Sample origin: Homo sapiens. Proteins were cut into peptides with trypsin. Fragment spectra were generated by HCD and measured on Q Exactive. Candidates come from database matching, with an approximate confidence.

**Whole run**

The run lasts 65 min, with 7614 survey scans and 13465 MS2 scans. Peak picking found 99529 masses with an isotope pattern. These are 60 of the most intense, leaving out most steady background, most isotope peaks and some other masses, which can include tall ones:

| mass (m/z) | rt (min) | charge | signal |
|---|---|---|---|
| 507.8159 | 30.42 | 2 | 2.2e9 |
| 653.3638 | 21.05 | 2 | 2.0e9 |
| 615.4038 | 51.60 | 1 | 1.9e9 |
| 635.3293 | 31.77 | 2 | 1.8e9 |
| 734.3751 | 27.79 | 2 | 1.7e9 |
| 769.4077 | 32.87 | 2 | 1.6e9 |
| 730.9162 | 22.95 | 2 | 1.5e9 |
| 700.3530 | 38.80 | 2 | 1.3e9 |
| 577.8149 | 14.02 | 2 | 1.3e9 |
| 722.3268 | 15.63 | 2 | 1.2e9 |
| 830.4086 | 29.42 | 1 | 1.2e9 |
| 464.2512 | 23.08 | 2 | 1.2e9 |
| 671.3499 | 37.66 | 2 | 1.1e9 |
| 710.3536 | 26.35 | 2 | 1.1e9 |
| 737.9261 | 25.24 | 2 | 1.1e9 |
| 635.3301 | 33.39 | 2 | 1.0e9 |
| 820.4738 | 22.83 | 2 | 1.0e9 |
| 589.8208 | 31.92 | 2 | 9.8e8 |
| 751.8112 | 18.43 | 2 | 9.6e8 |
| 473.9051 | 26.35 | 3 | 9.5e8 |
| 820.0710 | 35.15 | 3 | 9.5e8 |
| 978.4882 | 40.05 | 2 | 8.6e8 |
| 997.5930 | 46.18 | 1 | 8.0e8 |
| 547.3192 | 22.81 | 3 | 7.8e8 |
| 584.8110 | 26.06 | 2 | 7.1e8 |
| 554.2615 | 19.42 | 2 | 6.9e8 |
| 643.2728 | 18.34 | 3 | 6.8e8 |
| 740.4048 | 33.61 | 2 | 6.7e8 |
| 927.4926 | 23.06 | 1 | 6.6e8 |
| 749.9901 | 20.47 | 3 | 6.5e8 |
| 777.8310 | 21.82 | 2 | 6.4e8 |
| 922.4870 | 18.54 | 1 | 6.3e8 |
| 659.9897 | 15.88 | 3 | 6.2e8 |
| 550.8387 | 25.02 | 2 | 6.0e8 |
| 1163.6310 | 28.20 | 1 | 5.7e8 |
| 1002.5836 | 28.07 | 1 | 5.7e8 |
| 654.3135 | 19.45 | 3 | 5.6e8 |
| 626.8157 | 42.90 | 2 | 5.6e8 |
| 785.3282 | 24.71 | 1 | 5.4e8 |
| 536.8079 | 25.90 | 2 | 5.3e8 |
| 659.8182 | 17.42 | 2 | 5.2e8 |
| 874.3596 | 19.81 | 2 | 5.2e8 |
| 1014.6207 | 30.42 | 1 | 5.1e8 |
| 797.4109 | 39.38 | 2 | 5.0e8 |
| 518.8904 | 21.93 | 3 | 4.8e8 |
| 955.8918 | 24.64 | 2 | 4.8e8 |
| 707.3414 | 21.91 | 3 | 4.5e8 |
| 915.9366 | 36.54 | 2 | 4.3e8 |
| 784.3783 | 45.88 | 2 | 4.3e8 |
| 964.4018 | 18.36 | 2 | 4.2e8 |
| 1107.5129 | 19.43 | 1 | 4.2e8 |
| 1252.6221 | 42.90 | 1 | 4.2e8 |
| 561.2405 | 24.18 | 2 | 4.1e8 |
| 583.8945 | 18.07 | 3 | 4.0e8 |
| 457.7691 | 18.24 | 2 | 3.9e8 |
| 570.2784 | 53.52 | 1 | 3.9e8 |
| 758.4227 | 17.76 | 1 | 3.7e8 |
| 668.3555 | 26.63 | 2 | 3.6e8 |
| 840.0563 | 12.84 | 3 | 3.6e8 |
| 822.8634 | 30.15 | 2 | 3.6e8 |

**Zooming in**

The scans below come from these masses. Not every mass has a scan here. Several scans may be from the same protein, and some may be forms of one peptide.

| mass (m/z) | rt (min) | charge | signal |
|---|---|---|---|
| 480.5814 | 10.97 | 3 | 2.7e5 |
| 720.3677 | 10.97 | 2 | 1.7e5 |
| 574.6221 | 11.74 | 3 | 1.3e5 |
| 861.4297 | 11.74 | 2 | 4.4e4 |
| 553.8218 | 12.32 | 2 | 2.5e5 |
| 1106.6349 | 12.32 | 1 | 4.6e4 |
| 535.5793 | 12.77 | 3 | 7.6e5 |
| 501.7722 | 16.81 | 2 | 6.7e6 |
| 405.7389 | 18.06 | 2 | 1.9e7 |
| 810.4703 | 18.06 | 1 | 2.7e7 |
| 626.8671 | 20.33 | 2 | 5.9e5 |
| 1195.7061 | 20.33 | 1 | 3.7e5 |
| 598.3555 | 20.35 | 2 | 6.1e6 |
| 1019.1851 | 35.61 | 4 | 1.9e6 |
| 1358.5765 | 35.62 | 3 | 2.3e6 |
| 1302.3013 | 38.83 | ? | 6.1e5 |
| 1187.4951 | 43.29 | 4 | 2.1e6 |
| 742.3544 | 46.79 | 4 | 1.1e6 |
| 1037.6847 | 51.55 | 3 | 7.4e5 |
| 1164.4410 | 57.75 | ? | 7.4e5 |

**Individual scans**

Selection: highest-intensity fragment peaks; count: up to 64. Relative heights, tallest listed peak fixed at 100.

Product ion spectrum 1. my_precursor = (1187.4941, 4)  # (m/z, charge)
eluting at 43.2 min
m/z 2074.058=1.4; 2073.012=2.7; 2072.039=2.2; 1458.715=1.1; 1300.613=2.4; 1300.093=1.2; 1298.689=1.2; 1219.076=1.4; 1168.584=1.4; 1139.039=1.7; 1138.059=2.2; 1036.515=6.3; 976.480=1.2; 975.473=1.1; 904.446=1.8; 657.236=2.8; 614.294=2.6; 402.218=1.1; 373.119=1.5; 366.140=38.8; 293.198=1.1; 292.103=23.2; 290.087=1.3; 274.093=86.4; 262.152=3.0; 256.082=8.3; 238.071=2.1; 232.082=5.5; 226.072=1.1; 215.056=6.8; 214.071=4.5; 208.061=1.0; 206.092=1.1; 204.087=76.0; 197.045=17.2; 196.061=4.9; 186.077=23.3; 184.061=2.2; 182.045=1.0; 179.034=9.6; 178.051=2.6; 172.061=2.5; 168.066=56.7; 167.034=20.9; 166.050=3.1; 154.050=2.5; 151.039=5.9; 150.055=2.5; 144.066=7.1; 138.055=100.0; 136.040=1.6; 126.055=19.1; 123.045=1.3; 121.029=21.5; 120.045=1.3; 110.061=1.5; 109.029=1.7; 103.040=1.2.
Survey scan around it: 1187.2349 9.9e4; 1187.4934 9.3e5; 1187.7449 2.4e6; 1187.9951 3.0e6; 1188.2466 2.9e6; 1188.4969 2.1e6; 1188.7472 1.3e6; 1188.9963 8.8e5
Interpreted peaks:
m/z 262.15: y2
m/z 402.22: b3
m/z 614.29: b5
m/z 1168.58: b10
m/z 138.06: ox HexNAc fragment
m/z 144.07: ox HexNAc fragment
m/z 168.07: ox HexNAc-2H2O
m/z 186.08: ox HexNAc-H2O
m/z 204.09: ox HexNAc
m/z 274.09: ox NeuAc-H2O
m/z 292.10: ox NeuAc
m/z 366.14: ox HexHexNAc
m/z 657.24: ox HexHexNAcNeuAc
m/z 1036.52: Y1++
m/z 1138.06: Y2++
m/z 1219.08: Y3++
m/z 1300.09: Y4++
m/z 2072.04: Y1
m/z 373.12: internal-C(cam)PD
Call: KLC(cam)PDC(cam)PLLAPLNDSR, glycosylated (about 2878 Da of glycan, composition uncertain)
Certainty: 90%
Could also be: n/a

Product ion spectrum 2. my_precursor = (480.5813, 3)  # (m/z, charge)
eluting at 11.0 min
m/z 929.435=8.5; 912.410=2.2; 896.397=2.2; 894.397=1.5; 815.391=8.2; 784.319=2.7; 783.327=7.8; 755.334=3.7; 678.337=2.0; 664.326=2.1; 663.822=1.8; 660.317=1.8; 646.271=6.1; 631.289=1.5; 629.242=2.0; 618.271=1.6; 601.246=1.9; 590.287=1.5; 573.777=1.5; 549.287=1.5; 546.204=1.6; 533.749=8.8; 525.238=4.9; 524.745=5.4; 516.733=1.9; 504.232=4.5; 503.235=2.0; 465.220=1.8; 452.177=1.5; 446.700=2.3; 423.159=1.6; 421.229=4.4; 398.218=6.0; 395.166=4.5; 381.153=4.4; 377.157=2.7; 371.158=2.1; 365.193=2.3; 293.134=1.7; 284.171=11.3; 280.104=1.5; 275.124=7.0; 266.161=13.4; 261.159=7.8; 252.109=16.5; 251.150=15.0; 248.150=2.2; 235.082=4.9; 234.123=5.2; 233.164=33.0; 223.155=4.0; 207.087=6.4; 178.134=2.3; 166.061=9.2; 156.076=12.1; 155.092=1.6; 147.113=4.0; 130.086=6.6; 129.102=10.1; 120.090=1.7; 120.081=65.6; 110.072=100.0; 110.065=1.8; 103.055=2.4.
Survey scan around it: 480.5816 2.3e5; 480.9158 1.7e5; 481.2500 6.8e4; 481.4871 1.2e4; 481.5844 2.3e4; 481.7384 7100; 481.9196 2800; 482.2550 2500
Interpreted peaks:
m/z 147.11: y1
m/z 284.17: y2
m/z 421.23: y3
m/z 549.29: y4
m/z 678.34: y5
m/z 815.39: y6
m/z 929.44: y7
m/z 465.22: y7++
m/z 533.75: y8++
m/z 590.29: y9++
m/z 663.82: y10++
m/z 261.16: b2
m/z 129.10: y1-H2O
m/z 130.09: y1-NH3
m/z 266.16: y2-H2O
m/z 660.32: y5-H2O
m/z 912.41: y7-NH3
m/z 524.75: y8-H2O++
m/z 525.24: y8-NH3++
m/z 233.16: a2
m/z 223.16: internal-IH-CO
m/z 251.15: internal-IH
m/z 252.11: internal-HN
m/z 275.12: internal-HH
m/z 365.19: internal-IHN
m/z 377.16: internal-HEQ-H2O
m/z 381.15: internal-NHE
m/z 395.17: internal-HEQ
m/z 398.22: internal-FIH
m/z 110.07: Imm-H
m/z 120.08: Imm-F
m/z 664.33: y10++ 13C
Call: LFIHNHEQHHK
Certainty: 99%
Could also be: n/a

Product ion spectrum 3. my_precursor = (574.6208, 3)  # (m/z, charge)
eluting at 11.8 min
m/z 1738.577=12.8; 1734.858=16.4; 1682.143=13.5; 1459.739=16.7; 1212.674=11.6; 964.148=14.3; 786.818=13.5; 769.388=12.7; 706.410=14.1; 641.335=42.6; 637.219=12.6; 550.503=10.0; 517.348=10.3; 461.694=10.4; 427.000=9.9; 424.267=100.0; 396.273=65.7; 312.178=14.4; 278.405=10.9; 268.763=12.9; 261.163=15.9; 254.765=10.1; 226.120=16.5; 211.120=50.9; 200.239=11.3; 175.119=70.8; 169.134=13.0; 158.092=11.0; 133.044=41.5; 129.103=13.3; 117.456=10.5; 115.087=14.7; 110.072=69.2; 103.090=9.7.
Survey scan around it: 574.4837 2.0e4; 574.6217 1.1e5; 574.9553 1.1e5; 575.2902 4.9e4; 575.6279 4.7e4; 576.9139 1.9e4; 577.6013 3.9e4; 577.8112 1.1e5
Interpreted peaks:
m/z 175.12: y1
m/z 312.18: y2
m/z 641.34: y5
m/z 769.39: y6
m/z 424.27: b4
m/z 261.16: b5++
m/z 158.09: y1-NH3
m/z 211.12: b2-NH3
m/z 396.27: a4
m/z 226.12: internal-PQ
m/z 110.07: Imm-H
m/z 133.04: Imm-C(cam)
Call: ARPVPQGSC(cam)QSELHR
Certainty: 99%
Could also be: n/a

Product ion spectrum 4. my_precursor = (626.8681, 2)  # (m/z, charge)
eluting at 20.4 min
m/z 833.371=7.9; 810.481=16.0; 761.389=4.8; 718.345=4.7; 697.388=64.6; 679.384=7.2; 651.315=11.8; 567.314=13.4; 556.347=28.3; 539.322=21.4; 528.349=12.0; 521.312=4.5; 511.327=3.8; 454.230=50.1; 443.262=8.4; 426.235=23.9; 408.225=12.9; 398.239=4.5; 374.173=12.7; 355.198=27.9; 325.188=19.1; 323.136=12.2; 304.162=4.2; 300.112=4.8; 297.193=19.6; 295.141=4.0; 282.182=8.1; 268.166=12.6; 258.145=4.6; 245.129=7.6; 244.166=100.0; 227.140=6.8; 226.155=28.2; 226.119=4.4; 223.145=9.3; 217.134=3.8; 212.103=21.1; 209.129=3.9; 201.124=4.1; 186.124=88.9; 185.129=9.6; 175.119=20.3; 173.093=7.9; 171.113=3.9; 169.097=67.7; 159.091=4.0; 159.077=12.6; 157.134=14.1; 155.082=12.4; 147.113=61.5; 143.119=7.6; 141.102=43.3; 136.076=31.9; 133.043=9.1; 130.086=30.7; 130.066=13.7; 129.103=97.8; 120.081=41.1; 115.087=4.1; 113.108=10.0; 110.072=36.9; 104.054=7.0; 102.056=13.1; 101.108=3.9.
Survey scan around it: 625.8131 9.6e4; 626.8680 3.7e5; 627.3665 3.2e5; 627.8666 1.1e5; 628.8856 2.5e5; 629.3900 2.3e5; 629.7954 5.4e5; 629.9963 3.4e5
Interpreted peaks:
m/z 147.11: y1
m/z 244.17: y2
m/z 697.39: y7
m/z 810.48: y8
m/z 159.08: b2
m/z 258.15: b3
m/z 443.26: b4
m/z 556.35: b5
m/z 129.10: y1-H2O
m/z 130.09: y1-NH3
m/z 226.16: y2-H2O
m/z 227.14: y2-NH3
m/z 355.20: y3-H2O
m/z 679.38: y7-H2O
m/z 426.24: b4-NH3
m/z 539.32: b5-NH3
m/z 528.35: a5
m/z 212.10: internal-PGG
m/z 268.17: internal-LPG
m/z 325.19: internal-LPGG
m/z 454.23: internal-PGGLE
m/z 101.11: Imm-K
m/z 102.06: Imm-E
Call: TGVK(cam)LPGGLEPK
Certainty: 90%
Could also be: n/a

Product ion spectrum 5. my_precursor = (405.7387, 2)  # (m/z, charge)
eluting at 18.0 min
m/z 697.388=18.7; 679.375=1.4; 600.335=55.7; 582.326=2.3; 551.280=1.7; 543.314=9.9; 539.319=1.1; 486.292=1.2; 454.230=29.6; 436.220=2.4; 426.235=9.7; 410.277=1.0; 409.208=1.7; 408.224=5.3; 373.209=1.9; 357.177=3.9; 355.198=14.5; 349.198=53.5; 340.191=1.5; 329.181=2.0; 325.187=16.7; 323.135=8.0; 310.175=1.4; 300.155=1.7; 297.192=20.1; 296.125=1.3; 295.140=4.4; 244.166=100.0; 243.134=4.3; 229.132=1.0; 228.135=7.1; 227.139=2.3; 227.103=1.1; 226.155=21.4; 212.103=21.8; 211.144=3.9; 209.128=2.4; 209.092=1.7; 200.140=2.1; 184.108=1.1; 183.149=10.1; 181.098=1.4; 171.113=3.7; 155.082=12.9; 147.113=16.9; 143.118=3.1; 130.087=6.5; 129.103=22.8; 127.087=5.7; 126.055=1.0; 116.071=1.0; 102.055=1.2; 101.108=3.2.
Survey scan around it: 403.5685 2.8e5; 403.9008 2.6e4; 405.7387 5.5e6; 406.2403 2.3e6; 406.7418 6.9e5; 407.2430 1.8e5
Relative to scan 4, this peptide measures about 442.26 Da lighter. The peaks in common include scan 4's y1, y2 and y7.
Interpreted peaks:
m/z 147.11: y1
m/z 244.17: y2
m/z 373.21: y3
m/z 486.29: y4
m/z 543.31: y5
m/z 600.34: y6
m/z 697.39: y7
m/z 349.20: y7++
m/z 211.14: b2
m/z 325.19: b4
m/z 129.10: y1-H2O
m/z 130.09: y1-NH3
m/z 226.16: y2-H2O
m/z 227.14: y2-NH3
m/z 355.20: y3-H2O
m/z 582.33: y6-H2O
m/z 679.38: y7-H2O
m/z 340.19: y7-H2O++
m/z 183.15: a2
m/z 297.19: a4
m/z 127.09: internal-PG-CO
m/z 143.12: internal-GL-CO
m/z 155.08: internal-PG
m/z 171.11: internal-GL
m/z 209.09: internal-EP-H2O
m/z 212.10: internal-PGG
m/z 227.10: internal-EP
m/z 228.14: internal-GGL
m/z 243.13: internal-LE
m/z 300.16: internal-GLE
m/z 357.18: internal-GGLE
m/z 454.23: internal-PGGLE
m/z 551.28: internal-PGGLEP
m/z 101.11: Imm-K
m/z 102.06: Imm-E
Call: LPGGLEPK
Certainty: 99%
Could also be: n/a

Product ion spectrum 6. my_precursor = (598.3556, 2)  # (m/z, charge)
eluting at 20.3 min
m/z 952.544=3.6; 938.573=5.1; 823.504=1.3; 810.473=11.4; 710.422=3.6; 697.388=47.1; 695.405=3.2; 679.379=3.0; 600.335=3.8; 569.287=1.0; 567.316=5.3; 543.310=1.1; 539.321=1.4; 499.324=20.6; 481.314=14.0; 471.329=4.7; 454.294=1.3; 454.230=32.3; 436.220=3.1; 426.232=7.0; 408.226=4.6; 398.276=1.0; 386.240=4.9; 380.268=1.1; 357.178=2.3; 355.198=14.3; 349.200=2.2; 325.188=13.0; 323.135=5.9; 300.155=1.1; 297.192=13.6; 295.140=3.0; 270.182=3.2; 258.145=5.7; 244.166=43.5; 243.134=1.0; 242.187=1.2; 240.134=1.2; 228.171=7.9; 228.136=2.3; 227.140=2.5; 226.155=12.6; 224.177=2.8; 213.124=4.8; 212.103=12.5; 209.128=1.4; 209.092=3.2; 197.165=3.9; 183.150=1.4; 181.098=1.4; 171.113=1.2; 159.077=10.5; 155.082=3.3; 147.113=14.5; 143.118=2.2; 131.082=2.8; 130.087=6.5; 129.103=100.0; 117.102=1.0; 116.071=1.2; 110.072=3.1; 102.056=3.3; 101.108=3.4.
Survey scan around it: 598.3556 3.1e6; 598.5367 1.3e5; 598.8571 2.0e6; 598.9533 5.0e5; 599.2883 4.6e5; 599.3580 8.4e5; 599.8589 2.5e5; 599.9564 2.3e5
Relative to scan 4, this peptide measures about 57.03 Da lighter. Recurring here: that scan's b2, b3, y1, y2, y7 and y8. Shifted by that mass: scan 4's b4 to 386.24, b5 to 499.32.
Interpreted peaks:
m/z 147.11: y1
m/z 244.17: y2
m/z 543.31: y5
m/z 600.34: y6
m/z 697.39: y7
m/z 349.20: y7++
m/z 810.47: y8
m/z 938.57: y9
m/z 159.08: b2
m/z 258.15: b3
m/z 386.24: b4
m/z 499.32: b5
m/z 710.42: b8
m/z 823.50: b9
m/z 952.54: b10
m/z 129.10: y1-H2O
m/z 130.09: y1-NH3
m/z 226.16: y2-H2O
m/z 227.14: y2-NH3
m/z 355.20: y3-H2O
m/z 679.38: y7-H2O
m/z 539.32: y11-NH3++
m/z 240.13: b3-H2O
m/z 481.31: b5-H2O
m/z 131.08: a2
m/z 471.33: a5
m/z 143.12: internal-GL-CO
m/z 155.08: internal-PG
m/z 171.11: internal-GL
m/z 212.10: internal-PGG
m/z 228.14: internal-GGL
m/z 228.17: internal-VK
m/z 242.19: internal-KL
m/z 243.13: internal-LE
m/z 300.16: internal-GLE
m/z 325.19: internal-LPGG
m/z 357.18: internal-GGLE
m/z 398.28: internal-GVKL
m/z 454.23: internal-PGGLE
m/z 101.11: Imm-K
m/z 102.06: Imm-E
Call: TGVKLPGGLEPK
Certainty: 99%
Could also be: n/a

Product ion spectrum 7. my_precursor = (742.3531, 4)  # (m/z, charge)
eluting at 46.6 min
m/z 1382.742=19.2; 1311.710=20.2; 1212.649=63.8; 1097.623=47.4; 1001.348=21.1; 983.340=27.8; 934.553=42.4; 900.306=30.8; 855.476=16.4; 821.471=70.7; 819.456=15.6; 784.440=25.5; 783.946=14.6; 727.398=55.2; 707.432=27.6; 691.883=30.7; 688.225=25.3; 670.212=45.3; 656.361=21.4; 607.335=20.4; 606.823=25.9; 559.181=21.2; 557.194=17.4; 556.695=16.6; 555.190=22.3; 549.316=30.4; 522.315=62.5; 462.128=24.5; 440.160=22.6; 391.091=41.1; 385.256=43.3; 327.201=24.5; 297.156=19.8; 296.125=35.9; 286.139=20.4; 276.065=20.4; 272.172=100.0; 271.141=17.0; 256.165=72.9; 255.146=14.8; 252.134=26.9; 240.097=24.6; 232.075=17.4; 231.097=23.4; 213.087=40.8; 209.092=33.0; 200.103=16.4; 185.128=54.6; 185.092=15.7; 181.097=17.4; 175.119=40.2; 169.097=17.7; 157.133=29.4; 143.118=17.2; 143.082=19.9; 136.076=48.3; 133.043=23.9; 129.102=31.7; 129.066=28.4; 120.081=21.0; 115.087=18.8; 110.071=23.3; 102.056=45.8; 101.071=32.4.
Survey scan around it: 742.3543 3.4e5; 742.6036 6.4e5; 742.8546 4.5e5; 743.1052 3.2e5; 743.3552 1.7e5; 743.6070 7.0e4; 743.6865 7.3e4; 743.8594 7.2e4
Interpreted peaks:
m/z 175.12: y1
m/z 272.17: y2
m/z 385.26: y3
m/z 522.32: y4
m/z 707.43: y5
m/z 821.47: y6
m/z 934.55: y7
m/z 1097.62: y8
m/z 549.32: y8++
m/z 1212.65: y9
m/z 606.82: y9++
m/z 1311.71: y10
m/z 656.36: y10++
m/z 1382.74: y11
m/z 691.88: y11++
m/z 727.40: y12++
m/z 783.95: y13++
m/z 819.46: y14++
m/z 688.23: b6
m/z 900.31: b8
m/z 1001.35: b9
m/z 255.15: y2-NH3
m/z 209.09: b2-H2O
m/z 440.16: b4-H2O
m/z 555.19: b5-H2O
m/z 670.21: b6-H2O
m/z 983.34: b9-H2O
m/z 102.06: a1
m/z 115.09: internal-AA-CO
m/z 143.08: internal-AA
m/z 157.13: internal-AL-CO
m/z 169.10: internal-PA
m/z 185.09: internal-DP-CO
m/z 185.13: internal-AL
m/z 200.10: internal-QA
m/z 213.09: internal-DP
m/z 231.10: internal-TE
m/z 232.08: internal-AC(cam)
m/z 256.17: internal-AAL
m/z 271.14: internal-QAA
m/z 276.07: internal-C(cam)D
m/z 286.14: internal-AVD
m/z 327.20: internal-AALA
m/z 391.09: internal-C(cam)DD
m/z 462.13: internal-AC(cam)DD
m/z 559.18: internal-PAC(cam)DD
m/z 101.07: Imm-Q
m/z 110.07: Imm-H
m/z 133.04: Imm-C(cam)
m/z 136.08: Imm-Y
Call: EPAC(cam)DDPDTEQAALAAVDYINK(cam)HLPR
Certainty: 90%
Could also be: n/a

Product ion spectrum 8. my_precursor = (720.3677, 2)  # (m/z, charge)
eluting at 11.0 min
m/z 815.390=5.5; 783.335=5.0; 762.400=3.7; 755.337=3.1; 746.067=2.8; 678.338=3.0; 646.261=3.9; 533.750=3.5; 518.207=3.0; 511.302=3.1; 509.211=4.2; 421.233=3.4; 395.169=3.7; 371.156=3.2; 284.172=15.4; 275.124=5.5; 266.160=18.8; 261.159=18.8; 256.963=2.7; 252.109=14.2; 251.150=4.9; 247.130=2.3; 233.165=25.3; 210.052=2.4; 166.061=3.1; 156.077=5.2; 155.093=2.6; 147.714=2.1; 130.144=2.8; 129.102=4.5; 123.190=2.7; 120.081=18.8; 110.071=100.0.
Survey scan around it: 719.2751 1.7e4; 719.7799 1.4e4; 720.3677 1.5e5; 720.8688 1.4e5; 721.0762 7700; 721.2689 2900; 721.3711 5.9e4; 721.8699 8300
The same neutral mass as scan 2, in a different charge state and at about the same time. Recurring here: that scan's b2, y2, y3, y6 and y8++.
Interpreted peaks:
m/z 284.17: y2
m/z 421.23: y3
m/z 815.39: y6
m/z 533.75: y8++
m/z 261.16: b2
m/z 511.30: b4
m/z 762.40: b6
m/z 129.10: y1-H2O
m/z 266.16: y2-H2O
m/z 233.17: a2
m/z 247.13: internal-HH-CO
m/z 251.15: internal-IH
m/z 252.11: internal-HN
m/z 275.12: internal-HH
m/z 395.17: internal-HEQ
m/z 509.21: internal-NHEQ
m/z 518.21: internal-HNHE
m/z 110.07: Imm-H
m/z 120.08: Imm-F
Call: LFIHNHEQHHK
Certainty: 99%
Could also be: n/a

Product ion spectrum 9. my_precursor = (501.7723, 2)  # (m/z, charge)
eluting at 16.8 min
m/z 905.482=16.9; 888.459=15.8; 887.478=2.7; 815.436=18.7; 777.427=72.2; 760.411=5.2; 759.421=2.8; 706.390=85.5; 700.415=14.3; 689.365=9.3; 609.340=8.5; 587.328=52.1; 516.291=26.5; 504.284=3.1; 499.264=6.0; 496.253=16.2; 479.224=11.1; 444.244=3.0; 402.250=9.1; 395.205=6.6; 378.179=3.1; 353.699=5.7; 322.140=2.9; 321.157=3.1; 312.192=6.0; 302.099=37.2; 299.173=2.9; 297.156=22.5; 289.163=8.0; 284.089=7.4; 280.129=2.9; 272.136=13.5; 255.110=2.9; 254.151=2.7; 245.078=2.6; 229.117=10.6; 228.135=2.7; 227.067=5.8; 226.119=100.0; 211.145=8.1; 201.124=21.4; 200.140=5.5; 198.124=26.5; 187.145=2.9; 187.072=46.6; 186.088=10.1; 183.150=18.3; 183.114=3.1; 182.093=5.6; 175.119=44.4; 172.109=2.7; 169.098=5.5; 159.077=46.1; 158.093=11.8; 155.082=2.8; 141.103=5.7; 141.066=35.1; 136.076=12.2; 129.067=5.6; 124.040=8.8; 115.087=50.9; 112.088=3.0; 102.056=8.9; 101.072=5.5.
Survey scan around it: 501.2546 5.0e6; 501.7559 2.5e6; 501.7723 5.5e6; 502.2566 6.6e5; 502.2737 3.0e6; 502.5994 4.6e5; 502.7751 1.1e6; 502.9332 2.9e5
Interpreted peaks: no ion series assigned
Call: unknown
Seems to contain ions of: GEDLANINR (2+), giving y1 175.12, b2 187.07, y2 289.16, b3 302.10, y4 516.29, y5 587.33, y6 700.42, y7 815.44

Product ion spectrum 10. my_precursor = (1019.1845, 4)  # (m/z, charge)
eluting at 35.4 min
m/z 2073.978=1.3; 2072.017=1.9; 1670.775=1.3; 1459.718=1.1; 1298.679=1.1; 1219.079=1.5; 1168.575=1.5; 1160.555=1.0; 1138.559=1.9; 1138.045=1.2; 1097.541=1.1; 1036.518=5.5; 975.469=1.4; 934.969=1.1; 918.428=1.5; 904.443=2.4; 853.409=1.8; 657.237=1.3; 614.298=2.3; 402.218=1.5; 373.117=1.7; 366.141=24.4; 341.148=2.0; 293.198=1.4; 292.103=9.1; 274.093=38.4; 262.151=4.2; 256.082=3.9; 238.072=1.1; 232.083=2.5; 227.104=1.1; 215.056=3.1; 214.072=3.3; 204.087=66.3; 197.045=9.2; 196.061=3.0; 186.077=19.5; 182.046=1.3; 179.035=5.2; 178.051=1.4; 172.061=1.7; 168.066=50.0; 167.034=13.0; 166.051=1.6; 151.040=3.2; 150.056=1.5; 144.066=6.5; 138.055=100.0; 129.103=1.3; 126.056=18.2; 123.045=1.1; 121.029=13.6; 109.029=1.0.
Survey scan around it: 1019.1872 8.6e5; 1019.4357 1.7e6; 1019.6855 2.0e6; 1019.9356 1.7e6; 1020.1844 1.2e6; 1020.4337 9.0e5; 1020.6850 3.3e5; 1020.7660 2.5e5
Interpreted peaks:
m/z 262.15: y2
m/z 402.22: b3
m/z 614.30: b5
m/z 1097.54: b9
m/z 1168.58: b10
m/z 138.06: ox HexNAc fragment
m/z 144.07: ox HexNAc fragment
m/z 168.07: ox HexNAc-2H2O
m/z 186.08: ox HexNAc-H2O
m/z 204.09: ox HexNAc
m/z 274.09: ox NeuAc-H2O
m/z 292.10: ox NeuAc
m/z 366.14: ox HexHexNAc
m/z 657.24: ox HexHexNAcNeuAc
m/z 934.97: Y0++
m/z 1036.52: Y1++
m/z 1138.05: Y2++
m/z 1219.08: Y3++
m/z 2072.02: Y1
m/z 373.12: internal-C(cam)PD
Call: KLC(cam)PDC(cam)PLLAPLN(HexNAc4Hex5NeuAc2)DSR
Certainty: 90%
Could also be: n/a

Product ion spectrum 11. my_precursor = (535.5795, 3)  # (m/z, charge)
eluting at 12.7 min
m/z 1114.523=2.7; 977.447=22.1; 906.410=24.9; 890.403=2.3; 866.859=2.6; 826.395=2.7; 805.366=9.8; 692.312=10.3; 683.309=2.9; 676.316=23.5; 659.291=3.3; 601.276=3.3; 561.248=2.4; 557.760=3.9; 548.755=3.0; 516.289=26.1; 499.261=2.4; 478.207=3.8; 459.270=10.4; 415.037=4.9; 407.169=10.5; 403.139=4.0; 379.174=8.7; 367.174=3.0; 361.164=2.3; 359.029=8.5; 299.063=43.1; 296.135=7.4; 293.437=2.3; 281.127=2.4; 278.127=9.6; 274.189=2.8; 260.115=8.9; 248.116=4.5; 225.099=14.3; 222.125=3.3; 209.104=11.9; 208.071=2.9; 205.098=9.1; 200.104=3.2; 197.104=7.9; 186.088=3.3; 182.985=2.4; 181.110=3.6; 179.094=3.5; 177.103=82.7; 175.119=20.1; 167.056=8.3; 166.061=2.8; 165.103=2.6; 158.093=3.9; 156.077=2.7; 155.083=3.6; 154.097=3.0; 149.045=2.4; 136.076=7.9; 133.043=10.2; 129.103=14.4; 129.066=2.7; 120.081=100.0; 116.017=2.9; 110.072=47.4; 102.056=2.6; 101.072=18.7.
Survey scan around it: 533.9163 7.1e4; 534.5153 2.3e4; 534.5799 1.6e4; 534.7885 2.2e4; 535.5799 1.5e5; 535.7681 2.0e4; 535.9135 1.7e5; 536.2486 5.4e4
Interpreted peaks:
m/z 175.12: y1
m/z 274.19: y2
m/z 459.27: y4
m/z 516.29: y5
m/z 676.32: y6
m/z 805.37: y7
m/z 906.41: y8
m/z 977.45: y9
m/z 1114.52: y10
m/z 557.76: y10++
m/z 601.28: y11++
m/z 205.10: b2
m/z 158.09: y1-NH3
m/z 499.26: y5-NH3
m/z 659.29: y6-NH3
m/z 548.76: y10-H2O++
m/z 692.31: y13-NH3++
m/z 177.10: a2
m/z 181.11: internal-HA-CO
m/z 186.09: internal-GQ
m/z 197.10: internal-SH-CO
m/z 200.10: internal-QA
m/z 209.10: internal-HA
m/z 225.10: internal-SH
m/z 278.13: internal-ASH-H2O
m/z 296.14: internal-ASH
m/z 367.17: internal-ASHA
m/z 403.14: internal-C(cam)GGQ
m/z 101.07: Imm-Q
m/z 102.06: Imm-E
m/z 110.07: Imm-H
m/z 120.08: Imm-F
m/z 133.04: Imm-C(cam)
Call: GFQASHATEC(cam)GGQVR
Certainty: 99%
Could also be: n/a

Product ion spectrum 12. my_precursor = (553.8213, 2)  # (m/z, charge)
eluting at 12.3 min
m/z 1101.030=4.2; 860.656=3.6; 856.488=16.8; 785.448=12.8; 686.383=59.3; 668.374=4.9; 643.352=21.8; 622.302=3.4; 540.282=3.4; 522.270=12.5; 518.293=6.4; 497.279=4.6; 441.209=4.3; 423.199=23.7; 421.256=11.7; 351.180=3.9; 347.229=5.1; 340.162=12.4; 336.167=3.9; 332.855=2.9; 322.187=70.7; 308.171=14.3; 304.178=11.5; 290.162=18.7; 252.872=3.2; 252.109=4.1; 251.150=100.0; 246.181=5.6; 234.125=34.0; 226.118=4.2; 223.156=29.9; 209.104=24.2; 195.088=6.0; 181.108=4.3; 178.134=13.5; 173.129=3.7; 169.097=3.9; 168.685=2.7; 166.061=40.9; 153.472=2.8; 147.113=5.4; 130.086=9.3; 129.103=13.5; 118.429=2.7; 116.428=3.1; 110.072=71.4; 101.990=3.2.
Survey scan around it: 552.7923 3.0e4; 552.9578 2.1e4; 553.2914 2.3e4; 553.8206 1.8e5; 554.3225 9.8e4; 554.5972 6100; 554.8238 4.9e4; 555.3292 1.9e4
Interpreted peaks:
m/z 147.11: y1
m/z 246.18: y2
m/z 347.23: y3
m/z 518.29: y5
m/z 686.38: y7
m/z 785.45: y8
m/z 856.49: y9
m/z 497.28: y10++
m/z 251.15: b2
m/z 322.19: b3
m/z 421.26: b4
m/z 129.10: y1-H2O
m/z 130.09: y1-NH3
m/z 668.37: y7-H2O
m/z 304.18: b3-H2O
m/z 223.16: a2
m/z 169.10: internal-PA
m/z 181.11: internal-HA-CO
m/z 209.10: internal-HA
m/z 226.12: internal-PAG
m/z 308.17: internal-HAV
m/z 340.16: internal-PAGN
m/z 441.21: internal-PAGNT
m/z 540.28: internal-PAGNTV
m/z 110.07: Imm-H
Call: LHAVPAGNTVK
Certainty: 99%
Could also be: n/a

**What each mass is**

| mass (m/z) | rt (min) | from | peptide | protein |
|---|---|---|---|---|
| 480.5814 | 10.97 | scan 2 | LFIHNHEQHHK | PLOD1 |
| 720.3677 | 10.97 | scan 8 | LFIHNHEQHHK | PLOD1 |
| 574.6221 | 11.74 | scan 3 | ARPVPQGSC(cam)QSELHR | IGFBP4 |
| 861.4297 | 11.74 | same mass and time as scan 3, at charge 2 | ARPVPQGSC(cam)QSELHR | IGFBP4 |
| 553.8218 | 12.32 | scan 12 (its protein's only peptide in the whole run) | LHAVPAGNTVK | FGFR4 (rests on one peptide) |
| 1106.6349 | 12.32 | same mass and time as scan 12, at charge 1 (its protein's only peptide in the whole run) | LHAVPAGNTVK | FGFR4 (rests on one peptide) |
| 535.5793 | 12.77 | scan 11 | GFQASHATEC(cam)GGQVR | BMP1 |
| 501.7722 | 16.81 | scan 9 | not assigned | - |
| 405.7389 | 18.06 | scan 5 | LPGGLEPK | IGFBP4 |
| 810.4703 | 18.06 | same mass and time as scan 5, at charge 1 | LPGGLEPK | IGFBP4 |
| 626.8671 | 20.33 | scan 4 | TGVK(cam)LPGGLEPK | IGFBP4 |
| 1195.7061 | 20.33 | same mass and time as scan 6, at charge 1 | TGVKLPGGLEPK | IGFBP4 |
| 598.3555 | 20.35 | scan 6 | TGVKLPGGLEPK | IGFBP4 |
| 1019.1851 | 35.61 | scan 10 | KLC(cam)PDC(cam)PLLAPLN(HexNAc4Hex5NeuAc2)DSR | - |
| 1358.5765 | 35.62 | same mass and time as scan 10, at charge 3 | KLC(cam)PDC(cam)PLLAPLN(HexNAc4Hex5NeuAc2)DSR | - |
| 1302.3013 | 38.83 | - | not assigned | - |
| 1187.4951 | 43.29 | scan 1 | KLC(cam)PDC(cam)PLLAPLNDSR plus an N-glycan near 2878 Da; its composition is open | - |
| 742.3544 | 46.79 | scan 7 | EPAC(cam)DDPDTEQAALAAVDYINK(cam)HLPR | - |
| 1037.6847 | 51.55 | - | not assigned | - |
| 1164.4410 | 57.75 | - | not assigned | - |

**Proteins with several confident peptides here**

- Scans 3, 4, 5 and 6: 3 peptides of Insulin-like growth factor-binding protein 4 (IGFBP4, P22692). These scans cover residues 166-180 and 233-244 of its 258 residues.